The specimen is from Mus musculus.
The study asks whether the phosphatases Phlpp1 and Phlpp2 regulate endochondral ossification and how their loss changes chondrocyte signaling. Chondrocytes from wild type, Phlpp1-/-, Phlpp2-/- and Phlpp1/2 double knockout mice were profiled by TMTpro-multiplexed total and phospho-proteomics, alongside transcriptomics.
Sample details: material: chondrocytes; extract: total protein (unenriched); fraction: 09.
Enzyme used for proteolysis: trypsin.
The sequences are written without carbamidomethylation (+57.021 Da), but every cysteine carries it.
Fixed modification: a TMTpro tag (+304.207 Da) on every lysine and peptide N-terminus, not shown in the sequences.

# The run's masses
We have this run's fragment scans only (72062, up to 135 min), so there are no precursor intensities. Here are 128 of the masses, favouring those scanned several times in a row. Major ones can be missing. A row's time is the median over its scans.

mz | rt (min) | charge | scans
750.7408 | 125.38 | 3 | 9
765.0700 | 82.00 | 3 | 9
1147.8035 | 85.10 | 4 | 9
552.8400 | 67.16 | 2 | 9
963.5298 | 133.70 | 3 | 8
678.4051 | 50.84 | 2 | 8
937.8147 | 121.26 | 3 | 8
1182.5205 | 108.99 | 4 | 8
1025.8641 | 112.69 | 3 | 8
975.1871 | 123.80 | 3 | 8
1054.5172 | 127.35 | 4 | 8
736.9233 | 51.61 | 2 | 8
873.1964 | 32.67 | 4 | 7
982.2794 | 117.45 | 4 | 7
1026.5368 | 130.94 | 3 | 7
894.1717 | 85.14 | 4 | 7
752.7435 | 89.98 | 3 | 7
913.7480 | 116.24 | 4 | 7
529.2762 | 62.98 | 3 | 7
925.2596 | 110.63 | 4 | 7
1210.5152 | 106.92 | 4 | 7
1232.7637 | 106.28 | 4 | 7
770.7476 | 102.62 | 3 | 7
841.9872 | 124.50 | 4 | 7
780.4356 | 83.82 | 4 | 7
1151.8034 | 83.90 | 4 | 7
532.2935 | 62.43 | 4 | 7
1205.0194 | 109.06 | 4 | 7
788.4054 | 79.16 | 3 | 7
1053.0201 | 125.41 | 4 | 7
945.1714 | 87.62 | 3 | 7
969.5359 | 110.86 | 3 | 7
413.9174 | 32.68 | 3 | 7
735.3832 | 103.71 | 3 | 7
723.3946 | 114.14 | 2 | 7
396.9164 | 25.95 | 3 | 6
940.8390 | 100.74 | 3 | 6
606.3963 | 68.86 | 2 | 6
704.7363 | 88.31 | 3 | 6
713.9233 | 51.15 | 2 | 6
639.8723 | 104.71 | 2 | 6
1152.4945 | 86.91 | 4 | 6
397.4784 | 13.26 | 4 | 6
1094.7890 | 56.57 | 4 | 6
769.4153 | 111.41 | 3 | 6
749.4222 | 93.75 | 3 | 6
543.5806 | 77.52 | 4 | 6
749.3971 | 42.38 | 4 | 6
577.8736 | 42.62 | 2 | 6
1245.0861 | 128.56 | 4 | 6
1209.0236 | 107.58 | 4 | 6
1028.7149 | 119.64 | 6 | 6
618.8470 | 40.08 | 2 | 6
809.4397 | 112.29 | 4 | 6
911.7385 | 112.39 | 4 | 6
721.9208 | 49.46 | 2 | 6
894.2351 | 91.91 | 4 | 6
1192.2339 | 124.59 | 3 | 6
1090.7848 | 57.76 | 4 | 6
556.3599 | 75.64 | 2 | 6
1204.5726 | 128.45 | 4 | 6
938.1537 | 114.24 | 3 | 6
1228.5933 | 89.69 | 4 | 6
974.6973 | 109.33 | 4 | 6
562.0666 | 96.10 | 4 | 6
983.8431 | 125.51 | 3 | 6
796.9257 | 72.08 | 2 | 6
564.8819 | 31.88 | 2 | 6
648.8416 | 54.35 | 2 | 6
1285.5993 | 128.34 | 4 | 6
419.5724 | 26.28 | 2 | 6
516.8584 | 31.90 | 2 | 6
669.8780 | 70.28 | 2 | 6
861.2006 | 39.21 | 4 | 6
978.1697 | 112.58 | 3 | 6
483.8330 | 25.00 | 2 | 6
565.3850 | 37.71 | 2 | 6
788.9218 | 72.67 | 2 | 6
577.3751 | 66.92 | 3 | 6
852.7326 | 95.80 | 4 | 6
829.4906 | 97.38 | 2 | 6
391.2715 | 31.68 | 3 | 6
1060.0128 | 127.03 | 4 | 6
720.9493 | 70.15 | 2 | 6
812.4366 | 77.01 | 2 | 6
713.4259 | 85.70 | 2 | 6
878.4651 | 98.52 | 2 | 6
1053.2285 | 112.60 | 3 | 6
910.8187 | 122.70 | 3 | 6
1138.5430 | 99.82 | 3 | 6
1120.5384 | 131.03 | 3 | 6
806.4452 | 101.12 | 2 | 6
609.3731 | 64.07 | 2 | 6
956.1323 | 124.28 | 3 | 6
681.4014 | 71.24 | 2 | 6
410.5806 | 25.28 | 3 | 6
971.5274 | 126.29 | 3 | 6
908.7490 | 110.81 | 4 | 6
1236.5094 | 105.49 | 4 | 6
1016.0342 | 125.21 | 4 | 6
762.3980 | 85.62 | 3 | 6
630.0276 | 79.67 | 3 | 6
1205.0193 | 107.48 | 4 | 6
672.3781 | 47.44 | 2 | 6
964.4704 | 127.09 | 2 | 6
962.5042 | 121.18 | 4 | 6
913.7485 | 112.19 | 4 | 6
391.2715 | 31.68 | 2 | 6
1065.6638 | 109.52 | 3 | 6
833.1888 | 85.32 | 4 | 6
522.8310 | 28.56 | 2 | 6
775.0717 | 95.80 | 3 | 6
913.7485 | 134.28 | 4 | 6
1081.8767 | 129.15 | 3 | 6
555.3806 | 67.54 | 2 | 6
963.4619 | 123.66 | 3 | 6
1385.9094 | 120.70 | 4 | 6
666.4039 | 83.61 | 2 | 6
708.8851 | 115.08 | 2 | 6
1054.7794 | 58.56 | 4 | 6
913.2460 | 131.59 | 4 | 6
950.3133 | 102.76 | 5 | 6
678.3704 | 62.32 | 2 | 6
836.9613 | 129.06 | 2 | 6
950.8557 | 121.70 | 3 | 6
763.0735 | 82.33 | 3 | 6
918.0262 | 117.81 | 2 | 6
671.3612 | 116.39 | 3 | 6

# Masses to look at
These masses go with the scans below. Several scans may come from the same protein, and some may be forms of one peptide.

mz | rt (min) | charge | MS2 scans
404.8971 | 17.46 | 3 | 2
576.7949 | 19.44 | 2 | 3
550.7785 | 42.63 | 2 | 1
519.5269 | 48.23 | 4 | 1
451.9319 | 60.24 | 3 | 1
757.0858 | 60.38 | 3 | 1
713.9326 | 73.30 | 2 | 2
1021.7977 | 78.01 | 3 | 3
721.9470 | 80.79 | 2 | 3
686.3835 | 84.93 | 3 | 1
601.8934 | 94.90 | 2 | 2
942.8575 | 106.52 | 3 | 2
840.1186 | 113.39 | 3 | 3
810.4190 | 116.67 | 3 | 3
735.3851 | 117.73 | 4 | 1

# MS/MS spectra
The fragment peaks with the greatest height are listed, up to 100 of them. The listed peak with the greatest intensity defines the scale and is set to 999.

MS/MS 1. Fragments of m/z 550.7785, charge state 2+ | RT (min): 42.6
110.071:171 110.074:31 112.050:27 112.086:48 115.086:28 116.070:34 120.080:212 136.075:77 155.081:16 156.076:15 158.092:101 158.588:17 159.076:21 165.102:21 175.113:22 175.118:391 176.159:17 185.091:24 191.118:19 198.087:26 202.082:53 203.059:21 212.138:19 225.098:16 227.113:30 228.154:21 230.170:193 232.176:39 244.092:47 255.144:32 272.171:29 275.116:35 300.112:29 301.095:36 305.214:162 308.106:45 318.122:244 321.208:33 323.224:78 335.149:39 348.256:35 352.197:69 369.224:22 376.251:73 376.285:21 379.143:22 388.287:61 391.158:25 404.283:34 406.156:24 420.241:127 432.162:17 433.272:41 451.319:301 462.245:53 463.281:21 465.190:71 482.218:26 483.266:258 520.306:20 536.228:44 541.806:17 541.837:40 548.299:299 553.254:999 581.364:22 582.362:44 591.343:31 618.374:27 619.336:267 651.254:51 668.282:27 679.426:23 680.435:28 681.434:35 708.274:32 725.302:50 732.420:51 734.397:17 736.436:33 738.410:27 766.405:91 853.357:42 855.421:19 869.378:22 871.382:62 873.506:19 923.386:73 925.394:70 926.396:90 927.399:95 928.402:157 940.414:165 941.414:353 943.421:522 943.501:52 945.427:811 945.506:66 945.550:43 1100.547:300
Fragment matches: 175.118 is y(1), 335.149 is y(2), 482.218 is y(3), 553.254 is y(4), 668.282 is y(5), 725.302 is y(6), 376.251 is b(1), 433.272 is b(2), 548.299 is b(3), 619.336 is b(4), 766.405 is b(5), 158.092 is y(1)-NH3, 318.122 is y(2)-NH3, 465.190 is y(3)-NH3, 536.228 is y(4)-NH3, 651.254 is y(5)-NH3, 708.274 is y(6)-NH3, 348.256 is a(1), 520.306 is a(3), 591.343 is a(4), 738.410 is a(5), 1100.547 is parent, 244.092 is internal-GDA, 379.143 is internal-AFC, 391.158 is internal-GDAF, 112.086 is imm R-NH3, 120.080 is imm F, 305.214 is tag ion
Likeliest peptide: AGDAFCR 0.99
From: Cytoplasmic tRNA 2-thiolation protein 2 (Ctu2, Q3U308)

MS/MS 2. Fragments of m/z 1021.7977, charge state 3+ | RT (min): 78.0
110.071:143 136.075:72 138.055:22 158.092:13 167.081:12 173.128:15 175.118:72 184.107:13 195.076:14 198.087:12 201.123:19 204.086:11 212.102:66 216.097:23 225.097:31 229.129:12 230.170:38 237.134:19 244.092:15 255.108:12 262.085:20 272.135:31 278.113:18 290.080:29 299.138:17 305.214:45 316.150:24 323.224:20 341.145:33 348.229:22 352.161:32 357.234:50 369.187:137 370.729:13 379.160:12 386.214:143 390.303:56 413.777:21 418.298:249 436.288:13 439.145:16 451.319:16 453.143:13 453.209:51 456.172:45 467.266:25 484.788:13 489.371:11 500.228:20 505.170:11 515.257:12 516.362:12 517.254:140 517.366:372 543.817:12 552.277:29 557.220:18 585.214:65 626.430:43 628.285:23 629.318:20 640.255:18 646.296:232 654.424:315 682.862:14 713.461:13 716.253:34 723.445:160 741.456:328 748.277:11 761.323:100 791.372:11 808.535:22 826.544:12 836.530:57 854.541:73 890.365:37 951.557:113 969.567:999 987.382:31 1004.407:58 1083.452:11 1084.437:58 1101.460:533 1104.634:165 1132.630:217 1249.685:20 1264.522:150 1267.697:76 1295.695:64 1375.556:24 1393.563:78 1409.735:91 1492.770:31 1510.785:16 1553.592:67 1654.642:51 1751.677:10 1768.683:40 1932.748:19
Fragment matches: 175.118 is y(1), 386.214 is y(3), 517.254 is y(4), 646.296 is y(5), 761.323 is y(6), 890.365 is y(7), 1004.407 is y(8), 1101.460 is y(9), 1264.522 is y(10), 1393.563 is y(11), 1553.592 is y(12), 1654.642 is y(13), 1768.683 is y(14), 418.298 is b(1), 517.366 is b(2), 654.424 is b(3), 741.456 is b(4), 854.541 is b(5), 969.567 is b(6), 1132.630 is b(7), 1295.695 is b(8), 1409.735 is b(9), 1510.785 is b(10), 158.092 is y(1)-NH3, 272.135 is y(2)-NH3, 369.187 is y(3)-NH3, 500.228 is y(4)-NH3, 628.285 is y(5)-H2O, 987.382 is y(8)-NH3, 1083.452 is y(9)-H2O, 1084.437 is y(9)-NH3, 1375.556 is y(11)-H2O, 723.445 is b(4)-H2O, 836.530 is b(5)-H2O, 951.557 is b(6)-H2O, 1492.770 is b(10)-H2O, 390.303 is a(1), 489.371 is a(2), 626.430 is a(3), 713.461 is a(4), 826.544 is a(5), 1104.634 is a(7), 1267.697 is a(8), 173.128 is internal-SL-CO, 184.107 is internal-PN-CO, 198.087 is internal-NT-H2O, 201.123 is internal-SL, 212.102 is internal-PN, 216.097 is internal-NT, 225.097 is internal-HS, 237.134 is internal-VH, 244.092 is internal-NE, 262.085 is internal-TC, 278.113 is internal-YN, 290.080 is internal-CE, 316.150 is internal-SLD, 341.145 is internal-PNE, 379.160 is internal-YNT, 453.143 is internal-CEY, 453.209 is internal-HSLD, 456.172 is internal-PNED, 505.170 is internal-NTCE, 585.214 is internal-PNEDE, 716.253 is internal-PNEDEM, 110.071 is imm H, 136.075 is imm Y, 305.214 is tag ion
Likeliest peptide: IVHSLDYYNTCEYPNEDEMPNR 0.99
From: Serrate RNA effector molecule homolog (Srrt, Q99MR6)

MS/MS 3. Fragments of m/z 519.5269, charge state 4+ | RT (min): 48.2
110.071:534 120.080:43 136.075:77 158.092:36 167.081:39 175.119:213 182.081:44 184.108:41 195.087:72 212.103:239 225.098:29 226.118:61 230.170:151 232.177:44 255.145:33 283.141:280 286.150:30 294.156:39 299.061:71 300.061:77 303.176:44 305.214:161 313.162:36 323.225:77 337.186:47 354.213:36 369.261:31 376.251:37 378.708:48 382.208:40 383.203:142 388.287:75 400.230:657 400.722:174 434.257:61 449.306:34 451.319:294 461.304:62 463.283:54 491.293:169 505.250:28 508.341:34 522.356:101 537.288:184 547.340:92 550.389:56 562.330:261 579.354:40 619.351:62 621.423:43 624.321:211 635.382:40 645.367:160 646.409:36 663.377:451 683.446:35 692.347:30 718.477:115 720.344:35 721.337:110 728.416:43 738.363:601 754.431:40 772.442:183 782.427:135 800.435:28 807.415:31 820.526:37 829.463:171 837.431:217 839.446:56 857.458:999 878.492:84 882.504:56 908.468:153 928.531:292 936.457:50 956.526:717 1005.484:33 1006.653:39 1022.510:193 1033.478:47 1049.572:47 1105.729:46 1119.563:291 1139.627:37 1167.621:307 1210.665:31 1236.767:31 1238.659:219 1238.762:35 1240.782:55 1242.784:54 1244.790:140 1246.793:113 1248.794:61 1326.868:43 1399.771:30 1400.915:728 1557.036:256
Fragment matches: 175.119 is y(1), 303.176 is y(2), 400.230 is y(3), 537.288 is y(4), 624.321 is y(5), 738.363 is y(6), 837.431 is y(7), 908.468 is y(8), 1022.510 is y(9), 1119.563 is y(10), 491.293 is b(1), 562.330 is b(2), 663.377 is b(3), 800.435 is b(4), 400.722 is b(4)^2, 857.458 is b(5), 956.526 is b(6), 1167.621 is b(8), 1238.659 is b(9), 158.092 is y(1)-NH3, 286.150 is y(2)-NH3, 383.203 is y(3)-NH3, 721.337 is y(6)-NH3, 1005.484 is y(9)-NH3, 645.367 is b(3)-H2O, 782.427 is b(4)-H2O, 839.446 is b(5)-H2O, 635.382 is a(3), 772.442 is a(4), 829.463 is a(5), 928.531 is a(6), 1139.627 is a(8), 1210.665 is a(9), 184.108 is internal-PN-CO, 195.087 is internal-HG, 212.103 is internal-PN, 225.098 is internal-SH, 226.118 is internal-PQ, 283.141 is internal-PNA, 294.156 is internal-HGV, 382.208 is internal-VPNA, 110.071 is imm H, 305.214 is tag ion
Likeliest peptide: WATHGVPNAVNSHPQR 0.99
From: Glutamine--fructose-6-phosphate aminotransferase [isomerizing] 2 (Gfpt2, Q9Z2Z9)

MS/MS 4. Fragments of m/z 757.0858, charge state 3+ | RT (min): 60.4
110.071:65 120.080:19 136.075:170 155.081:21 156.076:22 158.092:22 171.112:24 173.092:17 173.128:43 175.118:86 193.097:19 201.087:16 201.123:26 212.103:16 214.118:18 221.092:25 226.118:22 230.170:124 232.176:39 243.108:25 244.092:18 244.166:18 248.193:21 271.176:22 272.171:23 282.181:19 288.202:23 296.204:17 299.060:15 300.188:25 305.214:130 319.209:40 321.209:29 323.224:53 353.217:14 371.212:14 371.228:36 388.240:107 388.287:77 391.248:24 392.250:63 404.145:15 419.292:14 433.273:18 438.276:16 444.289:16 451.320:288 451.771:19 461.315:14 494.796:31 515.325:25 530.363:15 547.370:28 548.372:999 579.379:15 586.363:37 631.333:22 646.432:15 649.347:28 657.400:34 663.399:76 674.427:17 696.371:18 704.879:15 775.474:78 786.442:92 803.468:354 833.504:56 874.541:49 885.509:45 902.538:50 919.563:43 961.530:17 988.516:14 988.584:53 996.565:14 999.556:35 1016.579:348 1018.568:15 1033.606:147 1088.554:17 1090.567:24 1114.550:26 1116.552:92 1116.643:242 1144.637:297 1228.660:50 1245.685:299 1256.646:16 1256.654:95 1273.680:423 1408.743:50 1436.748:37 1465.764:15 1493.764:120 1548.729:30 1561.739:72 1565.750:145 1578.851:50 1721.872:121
Fragment matches: 451.320 is y(1), 548.372 is y(2), 663.399 is y(3), 833.504 is y(5), 996.565 is y(6), 461.315 is b(1), 674.427 is b(4), 803.468 is b(5), 902.538 is b(6), 451.771 is b(6)^2, 1016.579 is b(7), 1144.637 is b(8), 1273.680 is b(9), 1436.748 is b(10), 1493.764 is b(11), 1721.872 is b(13), 530.363 is y(2)-H2O, 515.325 is b(2)-NH3, 586.363 is b(3)-NH3, 657.400 is b(4)-NH3, 786.442 is b(5)-NH3, 885.509 is b(6)-NH3, 999.556 is b(7)-NH3, 1256.654 is b(9)-NH3, 646.432 is a(4), 775.474 is a(5), 874.541 is a(6), 988.584 is a(7), 1116.643 is a(8), 1245.685 is a(9), 1408.743 is a(10), 1465.764 is a(11), 171.112 is internal-GL, 173.092 is internal-AE-CO, 193.097 is internal-YG-CO, 201.087 is internal-AE, 214.118 is internal-VN, 221.092 is internal-YG, 243.108 is internal-NQ, 136.075 is imm Y, 305.214 is tag ion
Likeliest peptide: RAAAEVNQEYGLDPK 0.99
From: Fumarate hydratase, mitochondrial (Fh, P97807)

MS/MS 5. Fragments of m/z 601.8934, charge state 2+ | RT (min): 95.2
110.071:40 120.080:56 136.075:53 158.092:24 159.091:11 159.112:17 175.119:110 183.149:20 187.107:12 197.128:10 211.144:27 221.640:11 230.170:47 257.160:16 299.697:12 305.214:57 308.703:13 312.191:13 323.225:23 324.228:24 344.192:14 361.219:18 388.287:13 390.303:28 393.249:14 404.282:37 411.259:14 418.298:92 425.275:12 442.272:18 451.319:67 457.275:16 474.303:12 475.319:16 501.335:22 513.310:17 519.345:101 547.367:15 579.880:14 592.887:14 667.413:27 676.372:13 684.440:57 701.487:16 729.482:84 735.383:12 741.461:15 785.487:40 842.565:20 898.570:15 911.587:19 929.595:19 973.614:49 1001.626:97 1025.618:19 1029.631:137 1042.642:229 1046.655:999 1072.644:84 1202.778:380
Fragment matches: 175.119 is y(1), 361.219 is y(3), 474.303 is y(4), 684.440 is y(6), 785.487 is y(7), 393.249 is y(7)^2, 418.298 is b(1), 519.345 is b(2), 729.482 is b(4), 842.565 is b(5), 929.595 is b(6), 158.092 is y(1)-NH3, 257.160 is y(2)-NH3, 344.192 is y(3)-NH3, 457.275 is y(4)-NH3, 667.413 is y(6)-NH3, 501.335 is b(2)-H2O, 911.587 is b(6)-H2O, 390.303 is a(1), 701.487 is a(4), 592.887 is parent-H2O^2, 1202.778 is parent, 312.191 is internal-TPL, 324.228 is internal-PLL, 411.259 is internal-PLLS, 425.275 is internal-TPLL, 305.214 is tag ion
Likeliest peptide: LTPLLSVR 0.99
From: Serrate RNA effector molecule homolog (Srrt, Q99MR6)

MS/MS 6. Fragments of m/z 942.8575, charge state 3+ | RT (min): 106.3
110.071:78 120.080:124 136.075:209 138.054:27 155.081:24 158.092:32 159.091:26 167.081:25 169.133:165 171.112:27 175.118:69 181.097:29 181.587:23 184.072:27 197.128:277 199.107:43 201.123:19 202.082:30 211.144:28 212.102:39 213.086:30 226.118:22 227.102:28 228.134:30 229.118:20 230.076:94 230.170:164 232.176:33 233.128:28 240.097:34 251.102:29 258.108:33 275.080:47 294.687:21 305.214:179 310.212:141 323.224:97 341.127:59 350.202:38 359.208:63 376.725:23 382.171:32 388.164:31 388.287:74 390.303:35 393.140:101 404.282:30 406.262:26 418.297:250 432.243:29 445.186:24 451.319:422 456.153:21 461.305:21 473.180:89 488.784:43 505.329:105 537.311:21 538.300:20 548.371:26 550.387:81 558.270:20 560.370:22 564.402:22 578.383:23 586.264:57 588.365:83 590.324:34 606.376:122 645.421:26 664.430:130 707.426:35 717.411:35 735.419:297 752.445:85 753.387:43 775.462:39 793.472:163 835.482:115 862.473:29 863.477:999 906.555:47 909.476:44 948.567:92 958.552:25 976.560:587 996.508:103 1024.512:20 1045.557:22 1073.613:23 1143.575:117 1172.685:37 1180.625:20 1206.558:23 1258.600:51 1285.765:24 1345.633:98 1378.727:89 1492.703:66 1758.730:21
Fragment matches: 451.319 is y(1), 550.387 is y(2), 664.430 is y(3), 793.472 is y(4), 906.555 is y(5), 1180.625 is y(7), 1378.727 is y(9), 418.297 is b(1), 505.329 is b(2), 606.376 is b(3), 735.419 is b(4), 863.477 is b(5), 976.560 is b(6), 1073.613 is b(7), 1172.685 is b(8), 1285.765 is b(9), 775.462 is y(4)-H2O, 588.365 is b(3)-H2O, 717.411 is b(4)-H2O, 958.552 is b(6)-H2O, 390.303 is a(1), 578.383 is a(3), 707.426 is a(4), 835.482 is a(5), 948.567 is a(6), 169.133 is internal-PV-CO, 171.112 is internal-PT-CO, 181.097 is internal-PT-H2O, 197.128 is internal-PV, 199.107 is internal-PT, 211.144 is internal-IP, 228.134 is internal-NI, 240.097 is internal-EQ-H2O, 258.108 is internal-EQ, 275.080 is internal-CN, 310.212 is internal-IPV, 388.164 is internal-CNI, 473.180 is internal-PTCN, 586.264 is internal-PTCNI, 136.075 is imm Y, 305.214 is tag ion
Likeliest peptide: LSTEQIPVLYPTCNIENVK 0.99
From: Glutamine--fructose-6-phosphate aminotransferase [isomerizing] 2 (Gfpt2, Q9Z2Z9)

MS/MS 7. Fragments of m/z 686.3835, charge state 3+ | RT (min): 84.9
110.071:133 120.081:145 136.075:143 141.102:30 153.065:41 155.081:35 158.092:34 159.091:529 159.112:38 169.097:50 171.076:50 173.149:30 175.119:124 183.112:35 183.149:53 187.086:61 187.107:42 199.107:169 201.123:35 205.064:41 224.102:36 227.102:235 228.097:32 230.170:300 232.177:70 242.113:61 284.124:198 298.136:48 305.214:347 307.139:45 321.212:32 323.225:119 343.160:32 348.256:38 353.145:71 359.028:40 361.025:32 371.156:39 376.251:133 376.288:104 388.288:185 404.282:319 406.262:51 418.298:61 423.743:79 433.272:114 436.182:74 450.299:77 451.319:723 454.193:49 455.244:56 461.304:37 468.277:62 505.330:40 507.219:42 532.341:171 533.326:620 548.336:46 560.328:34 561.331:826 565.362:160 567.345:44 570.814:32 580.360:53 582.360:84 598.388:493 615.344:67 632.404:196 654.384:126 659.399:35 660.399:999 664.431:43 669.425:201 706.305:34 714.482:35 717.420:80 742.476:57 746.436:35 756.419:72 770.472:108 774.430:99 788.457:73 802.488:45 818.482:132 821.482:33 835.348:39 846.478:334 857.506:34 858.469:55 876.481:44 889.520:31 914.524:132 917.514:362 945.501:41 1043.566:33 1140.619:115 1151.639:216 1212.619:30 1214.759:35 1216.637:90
Fragment matches: 451.319 is y(1), 598.388 is y(2), 669.425 is y(3), 770.472 is y(4), 857.506 is y(5), 914.524 is y(6), 1043.566 is y(7), 1140.619 is y(8), 570.814 is y(8)^2, 376.251 is b(1), 433.272 is b(2), 561.331 is b(3), 660.399 is b(4), 846.478 is b(5), 917.514 is b(6), 348.256 is a(1), 632.404 is a(4), 818.482 is a(5), 889.520 is a(6), 141.102 is internal-AP-CO, 169.097 is internal-AP, 199.107 is internal-PE-CO, 227.102 is internal-PE, 284.124 is internal-PEG, 371.156 is internal-PEGS, 120.081 is imm F, 159.091 is imm W, 305.214 is tag ion
Likeliest peptide: AGQVWAPEGSTAFK 0.99
From: Alpha-1,2-mannosyltransferase ALG9 (Alg9, Q8VDI9)

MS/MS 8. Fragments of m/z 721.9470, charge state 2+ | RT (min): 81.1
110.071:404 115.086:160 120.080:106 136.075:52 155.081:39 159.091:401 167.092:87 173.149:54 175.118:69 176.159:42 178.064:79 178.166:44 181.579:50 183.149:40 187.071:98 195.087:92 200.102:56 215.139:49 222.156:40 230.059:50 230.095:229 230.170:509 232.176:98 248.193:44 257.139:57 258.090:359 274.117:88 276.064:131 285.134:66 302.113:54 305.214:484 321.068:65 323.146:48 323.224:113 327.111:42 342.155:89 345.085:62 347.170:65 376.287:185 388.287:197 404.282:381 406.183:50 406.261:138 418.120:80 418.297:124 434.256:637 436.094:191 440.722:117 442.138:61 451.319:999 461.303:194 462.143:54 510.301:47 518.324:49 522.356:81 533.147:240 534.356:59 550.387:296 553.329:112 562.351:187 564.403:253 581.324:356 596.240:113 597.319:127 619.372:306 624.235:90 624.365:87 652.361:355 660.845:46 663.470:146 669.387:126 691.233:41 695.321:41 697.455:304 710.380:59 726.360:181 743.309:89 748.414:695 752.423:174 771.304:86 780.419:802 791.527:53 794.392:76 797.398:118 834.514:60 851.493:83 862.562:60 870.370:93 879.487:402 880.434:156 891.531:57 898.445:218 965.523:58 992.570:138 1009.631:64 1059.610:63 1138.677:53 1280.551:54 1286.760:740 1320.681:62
Fragment matches: 451.319 is y(1), 564.403 is y(2), 663.470 is y(3), 791.527 is y(4), 862.562 is y(5), 1009.631 is y(6), 434.256 is b(1), 581.324 is b(2), 652.361 is b(3), 780.419 is b(4), 879.487 is b(5), 992.570 is b(6), 406.261 is a(1), 553.329 is a(2), 624.365 is a(3), 752.423 is a(4), 851.493 is a(5), 347.170 is internal-FAQ, 120.080 is imm F, 305.214 is tag ion
Likeliest peptide: EFAQVIK 0.99
From: Fumarate hydratase, mitochondrial (Fh, P97807)

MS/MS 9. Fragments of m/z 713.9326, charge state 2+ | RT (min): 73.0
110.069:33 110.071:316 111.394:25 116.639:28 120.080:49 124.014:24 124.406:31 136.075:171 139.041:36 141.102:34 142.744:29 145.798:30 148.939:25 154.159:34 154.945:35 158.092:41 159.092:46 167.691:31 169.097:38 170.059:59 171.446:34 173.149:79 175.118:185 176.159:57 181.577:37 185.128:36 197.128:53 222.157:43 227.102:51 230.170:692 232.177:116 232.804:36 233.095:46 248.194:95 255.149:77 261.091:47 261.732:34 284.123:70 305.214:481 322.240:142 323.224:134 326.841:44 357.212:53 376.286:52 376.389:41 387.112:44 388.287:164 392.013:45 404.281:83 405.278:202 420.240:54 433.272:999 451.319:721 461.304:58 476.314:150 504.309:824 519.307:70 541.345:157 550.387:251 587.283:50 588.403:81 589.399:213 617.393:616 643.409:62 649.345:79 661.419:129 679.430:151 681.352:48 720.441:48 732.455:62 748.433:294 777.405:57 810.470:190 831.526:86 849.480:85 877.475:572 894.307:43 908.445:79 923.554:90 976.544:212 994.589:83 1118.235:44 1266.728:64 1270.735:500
Fragment matches: 451.319 is y(1), 550.387 is y(2), 679.430 is y(3), 810.470 is y(4), 923.554 is y(5), 994.589 is y(6), 433.272 is b(1), 504.309 is b(2), 617.393 is b(3), 748.433 is b(4), 877.475 is b(5), 976.544 is b(6), 661.419 is y(3)-H2O, 405.278 is a(1), 476.314 is a(2), 589.399 is a(3), 720.441 is a(4), 849.480 is a(5), 185.128 is internal-AL, 233.095 is internal-ME-CO, 261.091 is internal-ME, 305.214 is tag ion
Likeliest peptide: QALMEVK 0.99
From: Hexokinase-1 (Hk1, P17710)

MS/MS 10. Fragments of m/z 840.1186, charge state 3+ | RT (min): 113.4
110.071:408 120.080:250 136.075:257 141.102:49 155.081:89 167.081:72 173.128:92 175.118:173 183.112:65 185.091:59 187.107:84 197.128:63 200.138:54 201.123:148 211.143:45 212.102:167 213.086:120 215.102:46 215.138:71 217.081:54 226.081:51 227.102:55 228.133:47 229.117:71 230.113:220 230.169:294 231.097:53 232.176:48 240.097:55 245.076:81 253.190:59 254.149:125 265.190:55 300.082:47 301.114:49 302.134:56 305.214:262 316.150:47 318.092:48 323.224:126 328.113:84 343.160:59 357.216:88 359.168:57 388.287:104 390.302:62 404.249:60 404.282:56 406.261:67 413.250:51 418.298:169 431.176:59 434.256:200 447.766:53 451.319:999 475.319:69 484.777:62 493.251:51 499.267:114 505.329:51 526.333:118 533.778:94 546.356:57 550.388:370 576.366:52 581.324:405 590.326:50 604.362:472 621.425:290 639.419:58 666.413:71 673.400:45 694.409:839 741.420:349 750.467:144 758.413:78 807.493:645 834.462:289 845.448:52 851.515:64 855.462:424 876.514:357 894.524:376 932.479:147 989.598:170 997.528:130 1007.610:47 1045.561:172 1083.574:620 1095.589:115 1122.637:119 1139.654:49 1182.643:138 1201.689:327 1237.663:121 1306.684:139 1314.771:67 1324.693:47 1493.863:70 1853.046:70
Fragment matches: 451.319 is y(1), 550.388 is y(2), 621.425 is y(3), 750.467 is y(4), 851.515 is y(5), 1095.589 is y(7), 434.256 is b(1), 581.324 is b(2), 694.409 is b(3), 807.493 is b(4), 894.524 is b(5), 1007.610 is b(6), 1122.637 is b(7), 1237.663 is b(8), 1324.693 is b(9), 876.514 is b(5)-H2O, 989.598 is b(6)-H2O, 1306.684 is b(9)-H2O, 406.261 is a(1), 666.413 is a(3), 300.082 is internal-DDS-H2O, 302.134 is internal-DSV, 316.150 is internal-SLD, 318.092 is internal-DDS, 431.176 is internal-SLDD, 120.080 is imm F, 305.214 is tag ion
Likeliest peptide: EFLLSLDDSVDETEAVK 0.99
From: Serrate RNA effector molecule homolog (Srrt, Q99MR6)

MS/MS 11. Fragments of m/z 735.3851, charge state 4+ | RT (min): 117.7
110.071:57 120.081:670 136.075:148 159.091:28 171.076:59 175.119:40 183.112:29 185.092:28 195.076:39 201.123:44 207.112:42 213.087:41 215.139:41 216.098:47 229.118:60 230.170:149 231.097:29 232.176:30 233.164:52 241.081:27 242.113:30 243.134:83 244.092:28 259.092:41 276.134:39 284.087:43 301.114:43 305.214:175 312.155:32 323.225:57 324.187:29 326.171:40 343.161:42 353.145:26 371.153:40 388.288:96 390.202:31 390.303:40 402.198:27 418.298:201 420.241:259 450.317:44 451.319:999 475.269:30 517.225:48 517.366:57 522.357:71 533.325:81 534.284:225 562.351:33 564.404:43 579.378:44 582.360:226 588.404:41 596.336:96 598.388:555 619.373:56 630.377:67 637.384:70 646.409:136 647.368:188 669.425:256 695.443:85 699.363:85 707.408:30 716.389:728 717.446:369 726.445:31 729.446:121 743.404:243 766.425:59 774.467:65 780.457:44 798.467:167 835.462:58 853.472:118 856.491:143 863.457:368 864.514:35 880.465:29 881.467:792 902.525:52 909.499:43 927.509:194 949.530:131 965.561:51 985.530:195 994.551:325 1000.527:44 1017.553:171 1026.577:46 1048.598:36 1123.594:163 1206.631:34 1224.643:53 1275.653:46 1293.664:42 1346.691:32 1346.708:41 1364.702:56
Fragment matches: 451.319 is y(1), 598.388 is y(2), 669.425 is y(3), 798.467 is y(4), 927.509 is y(5), 1026.577 is y(6), 420.241 is b(1), 534.284 is b(2), 647.368 is b(3), 881.467 is b(5), 994.551 is b(6), 1123.594 is b(7), 1224.643 is b(8), 780.457 is y(4)-H2O, 909.499 is y(5)-H2O, 716.389 is b(4)-H2O, 863.457 is b(5)-H2O, 1206.631 is b(8)-H2O, 1293.664 is b(9)-H2O, 1364.702 is b(10)-H2O, 619.373 is a(3), 853.472 is a(5), 183.112 is internal-LS-H2O, 201.123 is internal-LS, 213.087 is internal-ET-H2O, 215.139 is internal-IE-CO, 216.098 is internal-TN, 229.118 is internal-LD, 231.097 is internal-ET, 241.081 is internal-EE-H2O, 243.134 is internal-IE, 259.092 is internal-EE, 343.161 is internal-NVE, 390.202 is internal-FIE, 402.198 is internal-STNV, 120.081 is imm F, 305.214 is tag ion
Likeliest peptide: N(+0.98)NLSFIETSALDSTNVEEAFK 0.95
From: Ras-related protein Rab-11B (Rab11b, P46638)

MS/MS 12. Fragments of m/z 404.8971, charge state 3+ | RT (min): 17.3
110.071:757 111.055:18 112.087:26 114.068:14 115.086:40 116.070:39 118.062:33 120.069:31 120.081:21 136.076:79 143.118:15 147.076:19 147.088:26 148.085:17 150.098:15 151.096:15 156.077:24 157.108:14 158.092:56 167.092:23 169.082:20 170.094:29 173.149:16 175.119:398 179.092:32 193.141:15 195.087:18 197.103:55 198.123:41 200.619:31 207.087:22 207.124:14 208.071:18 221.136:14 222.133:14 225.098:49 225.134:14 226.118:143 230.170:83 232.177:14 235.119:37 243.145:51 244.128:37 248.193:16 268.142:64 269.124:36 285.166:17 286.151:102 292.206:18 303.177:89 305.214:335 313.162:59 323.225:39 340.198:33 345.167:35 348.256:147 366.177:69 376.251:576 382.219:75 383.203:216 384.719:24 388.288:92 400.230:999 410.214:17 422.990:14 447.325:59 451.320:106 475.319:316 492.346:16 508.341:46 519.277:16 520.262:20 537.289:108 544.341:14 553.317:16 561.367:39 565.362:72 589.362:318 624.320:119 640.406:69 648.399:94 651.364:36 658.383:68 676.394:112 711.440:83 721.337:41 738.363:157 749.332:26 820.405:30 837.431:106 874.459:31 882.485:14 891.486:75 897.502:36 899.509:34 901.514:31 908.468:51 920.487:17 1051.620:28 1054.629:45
Relative to scan 3, this peptide measures about 862.41 Da lighter. Recurring here: scan 3's y(1), y(2), y(3), y(4), y(5), y(6) and y(7). Moved by the same mass: that scan's b(9) to 376.251 (b(1) here).
Fragment matches: 175.119 is y(1), 303.177 is y(2), 400.230 is y(3), 200.619 is y(3)^2, 537.289 is y(4), 624.320 is y(5), 738.363 is y(6), 837.431 is y(7), 376.251 is b(1), 475.319 is b(2), 589.362 is b(3), 676.394 is b(4), 157.108 is y(1)-H2O, 158.092 is y(1)-NH3, 285.166 is y(2)-H2O, 286.151 is y(2)-NH3, 382.219 is y(3)-H2O, 383.203 is y(3)-NH3, 519.277 is y(4)-H2O, 520.262 is y(4)-NH3, 721.337 is y(6)-NH3, 820.405 is y(7)-NH3, 410.214 is y(7)-H2O^2, 658.383 is b(4)-H2O, 348.256 is a(1), 447.325 is a(2), 561.367 is a(3), 648.399 is a(4), 197.103 is internal-SH-CO, 198.123 is internal-PQ-CO, 207.087 is internal-SH-H2O, 207.124 is internal-HP-CO, 225.098 is internal-SH, 226.118 is internal-PQ, 235.119 is internal-HP, 110.071 is imm H, 112.087 is imm R-NH3, 305.214 is tag ion
Likeliest peptide: AVNSHPQR 0.99
From: Glutamine--fructose-6-phosphate aminotransferase [isomerizing] 2 (Gfpt2, Q9Z2Z9)

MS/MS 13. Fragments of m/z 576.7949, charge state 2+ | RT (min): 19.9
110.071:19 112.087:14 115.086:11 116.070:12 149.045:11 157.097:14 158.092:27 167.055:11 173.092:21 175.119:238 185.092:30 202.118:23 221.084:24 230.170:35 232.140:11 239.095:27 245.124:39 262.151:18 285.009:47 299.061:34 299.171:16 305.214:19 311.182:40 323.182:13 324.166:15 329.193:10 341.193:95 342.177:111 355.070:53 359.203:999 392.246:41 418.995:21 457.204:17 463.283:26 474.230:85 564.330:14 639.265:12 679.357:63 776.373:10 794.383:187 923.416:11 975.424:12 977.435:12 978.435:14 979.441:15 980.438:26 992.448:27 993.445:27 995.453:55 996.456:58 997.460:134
Fragment matches: 175.119 is y(1), 262.151 is y(2), 359.203 is y(3), 474.230 is y(4), 392.246 is b(1), 463.283 is b(2), 564.330 is b(3), 679.357 is b(4), 794.383 is b(5), 158.092 is y(1)-NH3, 245.124 is y(2)-NH3, 341.193 is y(3)-H2O, 342.177 is y(3)-NH3, 457.204 is y(4)-NH3, 776.373 is b(5)-H2O, 157.097 is internal-PS-CO, 173.092 is internal-AT, 185.092 is internal-PS, 112.087 is imm R-NH3, 305.214 is tag ion
Likeliest peptide: SATDDPSR 0.99
From: Glutamine--fructose-6-phosphate aminotransferase [isomerizing] 2 (Gfpt2, Q9Z2Z9)

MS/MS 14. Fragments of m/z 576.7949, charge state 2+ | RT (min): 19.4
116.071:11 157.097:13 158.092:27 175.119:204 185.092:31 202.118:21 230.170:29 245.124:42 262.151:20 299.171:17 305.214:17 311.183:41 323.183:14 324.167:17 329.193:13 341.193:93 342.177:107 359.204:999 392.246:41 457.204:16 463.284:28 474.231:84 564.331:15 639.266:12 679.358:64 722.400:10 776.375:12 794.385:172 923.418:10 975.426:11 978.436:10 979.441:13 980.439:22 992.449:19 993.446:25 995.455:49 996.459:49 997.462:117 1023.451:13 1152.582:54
The same precursor as scan 13. Recurring here: that scan's b(2), b(3), b(4), b(5), y(1), y(2), y(3) and y(4).
Fragment matches: 175.119 is y(1), 262.151 is y(2), 359.204 is y(3), 474.231 is y(4), 392.246 is b(1), 463.284 is b(2), 564.331 is b(3), 679.358 is b(4), 794.385 is b(5), 158.092 is y(1)-NH3, 245.124 is y(2)-NH3, 341.193 is y(3)-H2O, 342.177 is y(3)-NH3, 457.204 is y(4)-NH3, 776.375 is b(5)-H2O, 1152.582 is parent, 157.097 is internal-PS-CO, 185.092 is internal-PS, 305.214 is tag ion
Likeliest peptide: SATDDPSR 0.99
From: Glutamine--fructose-6-phosphate aminotransferase [isomerizing] 2 (Gfpt2, Q9Z2Z9)

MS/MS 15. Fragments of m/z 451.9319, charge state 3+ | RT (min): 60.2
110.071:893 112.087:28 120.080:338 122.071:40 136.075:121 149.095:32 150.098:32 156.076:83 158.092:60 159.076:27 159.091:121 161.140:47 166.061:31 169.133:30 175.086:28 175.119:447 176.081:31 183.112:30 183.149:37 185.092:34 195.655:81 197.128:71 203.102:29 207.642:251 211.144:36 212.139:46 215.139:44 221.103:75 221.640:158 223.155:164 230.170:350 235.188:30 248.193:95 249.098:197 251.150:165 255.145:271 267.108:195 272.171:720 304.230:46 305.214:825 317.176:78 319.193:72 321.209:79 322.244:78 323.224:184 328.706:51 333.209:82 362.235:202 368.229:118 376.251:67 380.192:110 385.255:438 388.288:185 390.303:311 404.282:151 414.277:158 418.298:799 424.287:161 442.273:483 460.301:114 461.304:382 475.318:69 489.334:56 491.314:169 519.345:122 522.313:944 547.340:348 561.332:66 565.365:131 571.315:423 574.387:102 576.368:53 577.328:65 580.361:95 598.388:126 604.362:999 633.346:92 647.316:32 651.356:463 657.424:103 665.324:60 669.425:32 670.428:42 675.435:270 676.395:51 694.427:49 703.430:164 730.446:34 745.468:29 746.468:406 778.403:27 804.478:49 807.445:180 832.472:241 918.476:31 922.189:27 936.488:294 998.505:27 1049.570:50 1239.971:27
Fragment matches: 175.119 is y(1), 272.171 is y(2), 385.255 is y(3), 522.313 is y(4), 651.356 is y(5), 807.445 is y(7), 936.488 is y(8), 418.298 is b(1), 547.340 is b(2), 604.362 is b(3), 703.430 is b(4), 832.472 is b(5), 158.092 is y(1)-NH3, 255.145 is y(2)-NH3, 368.229 is y(3)-NH3, 633.346 is y(5)-H2O, 317.176 is y(5)-H2O^2, 918.476 is y(8)-H2O, 390.303 is a(1), 519.345 is a(2), 576.368 is a(3), 675.435 is a(4), 804.478 is a(5), 183.149 is internal-LP-CO, 211.144 is internal-LP, 223.155 is internal-HL-CO, 249.098 is internal-EH-H2O, 251.150 is internal-HL, 267.108 is internal-EH, 380.192 is internal-EHL, 110.071 is imm H, 112.087 is imm R-NH3, 305.214 is tag ion
Likeliest peptide: IEGVEHLPR 0.99
From: DNA repair endonuclease XPF (Ercc4, Q9QZD4)

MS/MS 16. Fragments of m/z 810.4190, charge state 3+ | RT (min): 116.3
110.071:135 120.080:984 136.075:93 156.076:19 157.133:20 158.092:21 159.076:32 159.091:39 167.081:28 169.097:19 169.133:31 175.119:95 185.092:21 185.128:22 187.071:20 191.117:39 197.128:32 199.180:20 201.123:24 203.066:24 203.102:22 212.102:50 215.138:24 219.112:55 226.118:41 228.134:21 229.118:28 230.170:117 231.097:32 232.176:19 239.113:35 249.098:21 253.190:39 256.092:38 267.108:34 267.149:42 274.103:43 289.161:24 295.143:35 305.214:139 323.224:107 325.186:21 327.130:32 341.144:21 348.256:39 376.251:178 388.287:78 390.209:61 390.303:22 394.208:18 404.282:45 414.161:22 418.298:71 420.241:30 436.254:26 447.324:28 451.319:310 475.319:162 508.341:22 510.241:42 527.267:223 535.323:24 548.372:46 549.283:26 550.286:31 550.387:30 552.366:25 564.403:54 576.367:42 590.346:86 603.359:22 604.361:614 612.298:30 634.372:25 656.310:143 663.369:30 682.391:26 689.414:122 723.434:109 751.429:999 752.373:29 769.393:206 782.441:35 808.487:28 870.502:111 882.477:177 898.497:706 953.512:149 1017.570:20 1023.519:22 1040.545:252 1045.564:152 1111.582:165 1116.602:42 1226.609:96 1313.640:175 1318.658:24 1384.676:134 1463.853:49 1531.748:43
Fragment matches: 175.119 is y(1), 289.161 is y(2), 390.209 is y(3), 527.267 is y(4), 656.310 is y(5), 769.393 is y(6), 882.477 is y(7), 953.512 is y(8), 1040.545 is y(9), 1111.582 is y(10), 1226.609 is y(11), 1313.640 is y(12), 1384.676 is y(13), 1531.748 is y(14), 376.251 is b(1), 475.319 is b(2), 604.361 is b(3), 751.429 is b(4), 898.497 is b(5), 1045.564 is b(6), 1116.602 is b(7), 1318.658 is b(9), 158.092 is y(1)-NH3, 510.241 is y(4)-NH3, 752.373 is y(6)-NH3, 1023.519 is y(9)-NH3, 348.256 is a(1), 447.324 is a(2), 576.367 is a(3), 723.434 is a(4), 870.502 is a(5), 1017.570 is a(6), 157.133 is internal-AI-CO, 159.076 is internal-AS, 185.128 is internal-AI, 187.071 is internal-DA, 191.117 is internal-FA-CO, 201.123 is internal-VE-CO, 203.066 is internal-SD, 219.112 is internal-FA, 229.118 is internal-VE, 239.113 is internal-HT, 249.098 is internal-EH-H2O, 256.092 is internal-ASD-H2O, 267.108 is internal-EH, 267.149 is internal-FF-CO, 274.103 is internal-ASD, 295.143 is internal-FF, 110.071 is imm H, 120.080 is imm F, 305.214 is tag ion
Likeliest peptide: AVEFFFASDASAIIEHTNR 0.99
From: Glutamine--fructose-6-phosphate aminotransferase [isomerizing] 2 (Gfpt2, Q9Z2Z9)

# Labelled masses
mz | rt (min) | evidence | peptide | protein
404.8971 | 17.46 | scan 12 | AVNSHPQR | Gfpt2
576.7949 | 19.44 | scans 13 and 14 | SATDDPSR | Gfpt2
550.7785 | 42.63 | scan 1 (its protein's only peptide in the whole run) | AGDAFCR | Ctu2 (rests on one peptide)
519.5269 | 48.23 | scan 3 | WATHGVPNAVNSHPQR | Gfpt2
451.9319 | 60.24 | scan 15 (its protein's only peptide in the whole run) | IEGVEHLPR | Ercc4 (rests on one peptide)
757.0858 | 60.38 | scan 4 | RAAAEVNQEYGLDPK | Fh
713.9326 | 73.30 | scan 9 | QALMEVK | Hk1
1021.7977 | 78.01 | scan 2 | IVHSLDYYNTCEYPNEDEMPNR | Srrt
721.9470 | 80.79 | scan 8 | EFAQVIK | Fh
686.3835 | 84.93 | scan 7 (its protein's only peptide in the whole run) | AGQVWAPEGSTAFK | Alg9 (rests on one peptide)
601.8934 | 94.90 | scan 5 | LTPLLSVR | Srrt
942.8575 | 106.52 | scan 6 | LSTEQIPVLYPTCNIENVK | Gfpt2
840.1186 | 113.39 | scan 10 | EFLLSLDDSVDETEAVK | Srrt
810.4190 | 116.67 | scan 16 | AVEFFFASDASAIIEHTNR | Gfpt2
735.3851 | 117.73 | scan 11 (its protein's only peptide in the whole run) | N(+0.98)NLSFIETSALDSTNVEEAFK | Rab11b (rests on one peptide)

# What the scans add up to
- Scans 2, 5 and 10: 3 peptides of Serrate RNA effector molecule homolog (Srrt, Q99MR6). These scans cover residues 154-170, 617-638 and 669-676 of its 875 residues.
- Scans 3, 6, 12, 13, 14 and 16: 5 peptides of Glutamine--fructose-6-phosphate aminotransferase [isomerizing] 2 (Gfpt2, Q9Z2Z9). These scans cover residues 93-108, 214-232, 255-273 and 298-305 of its 682 residues.
- Scans 4 and 8: 2 peptides of Fumarate hydratase, mitochondrial (Fh, P97807). These scans cover residues 98-112 and 221-227 of its 507 residues.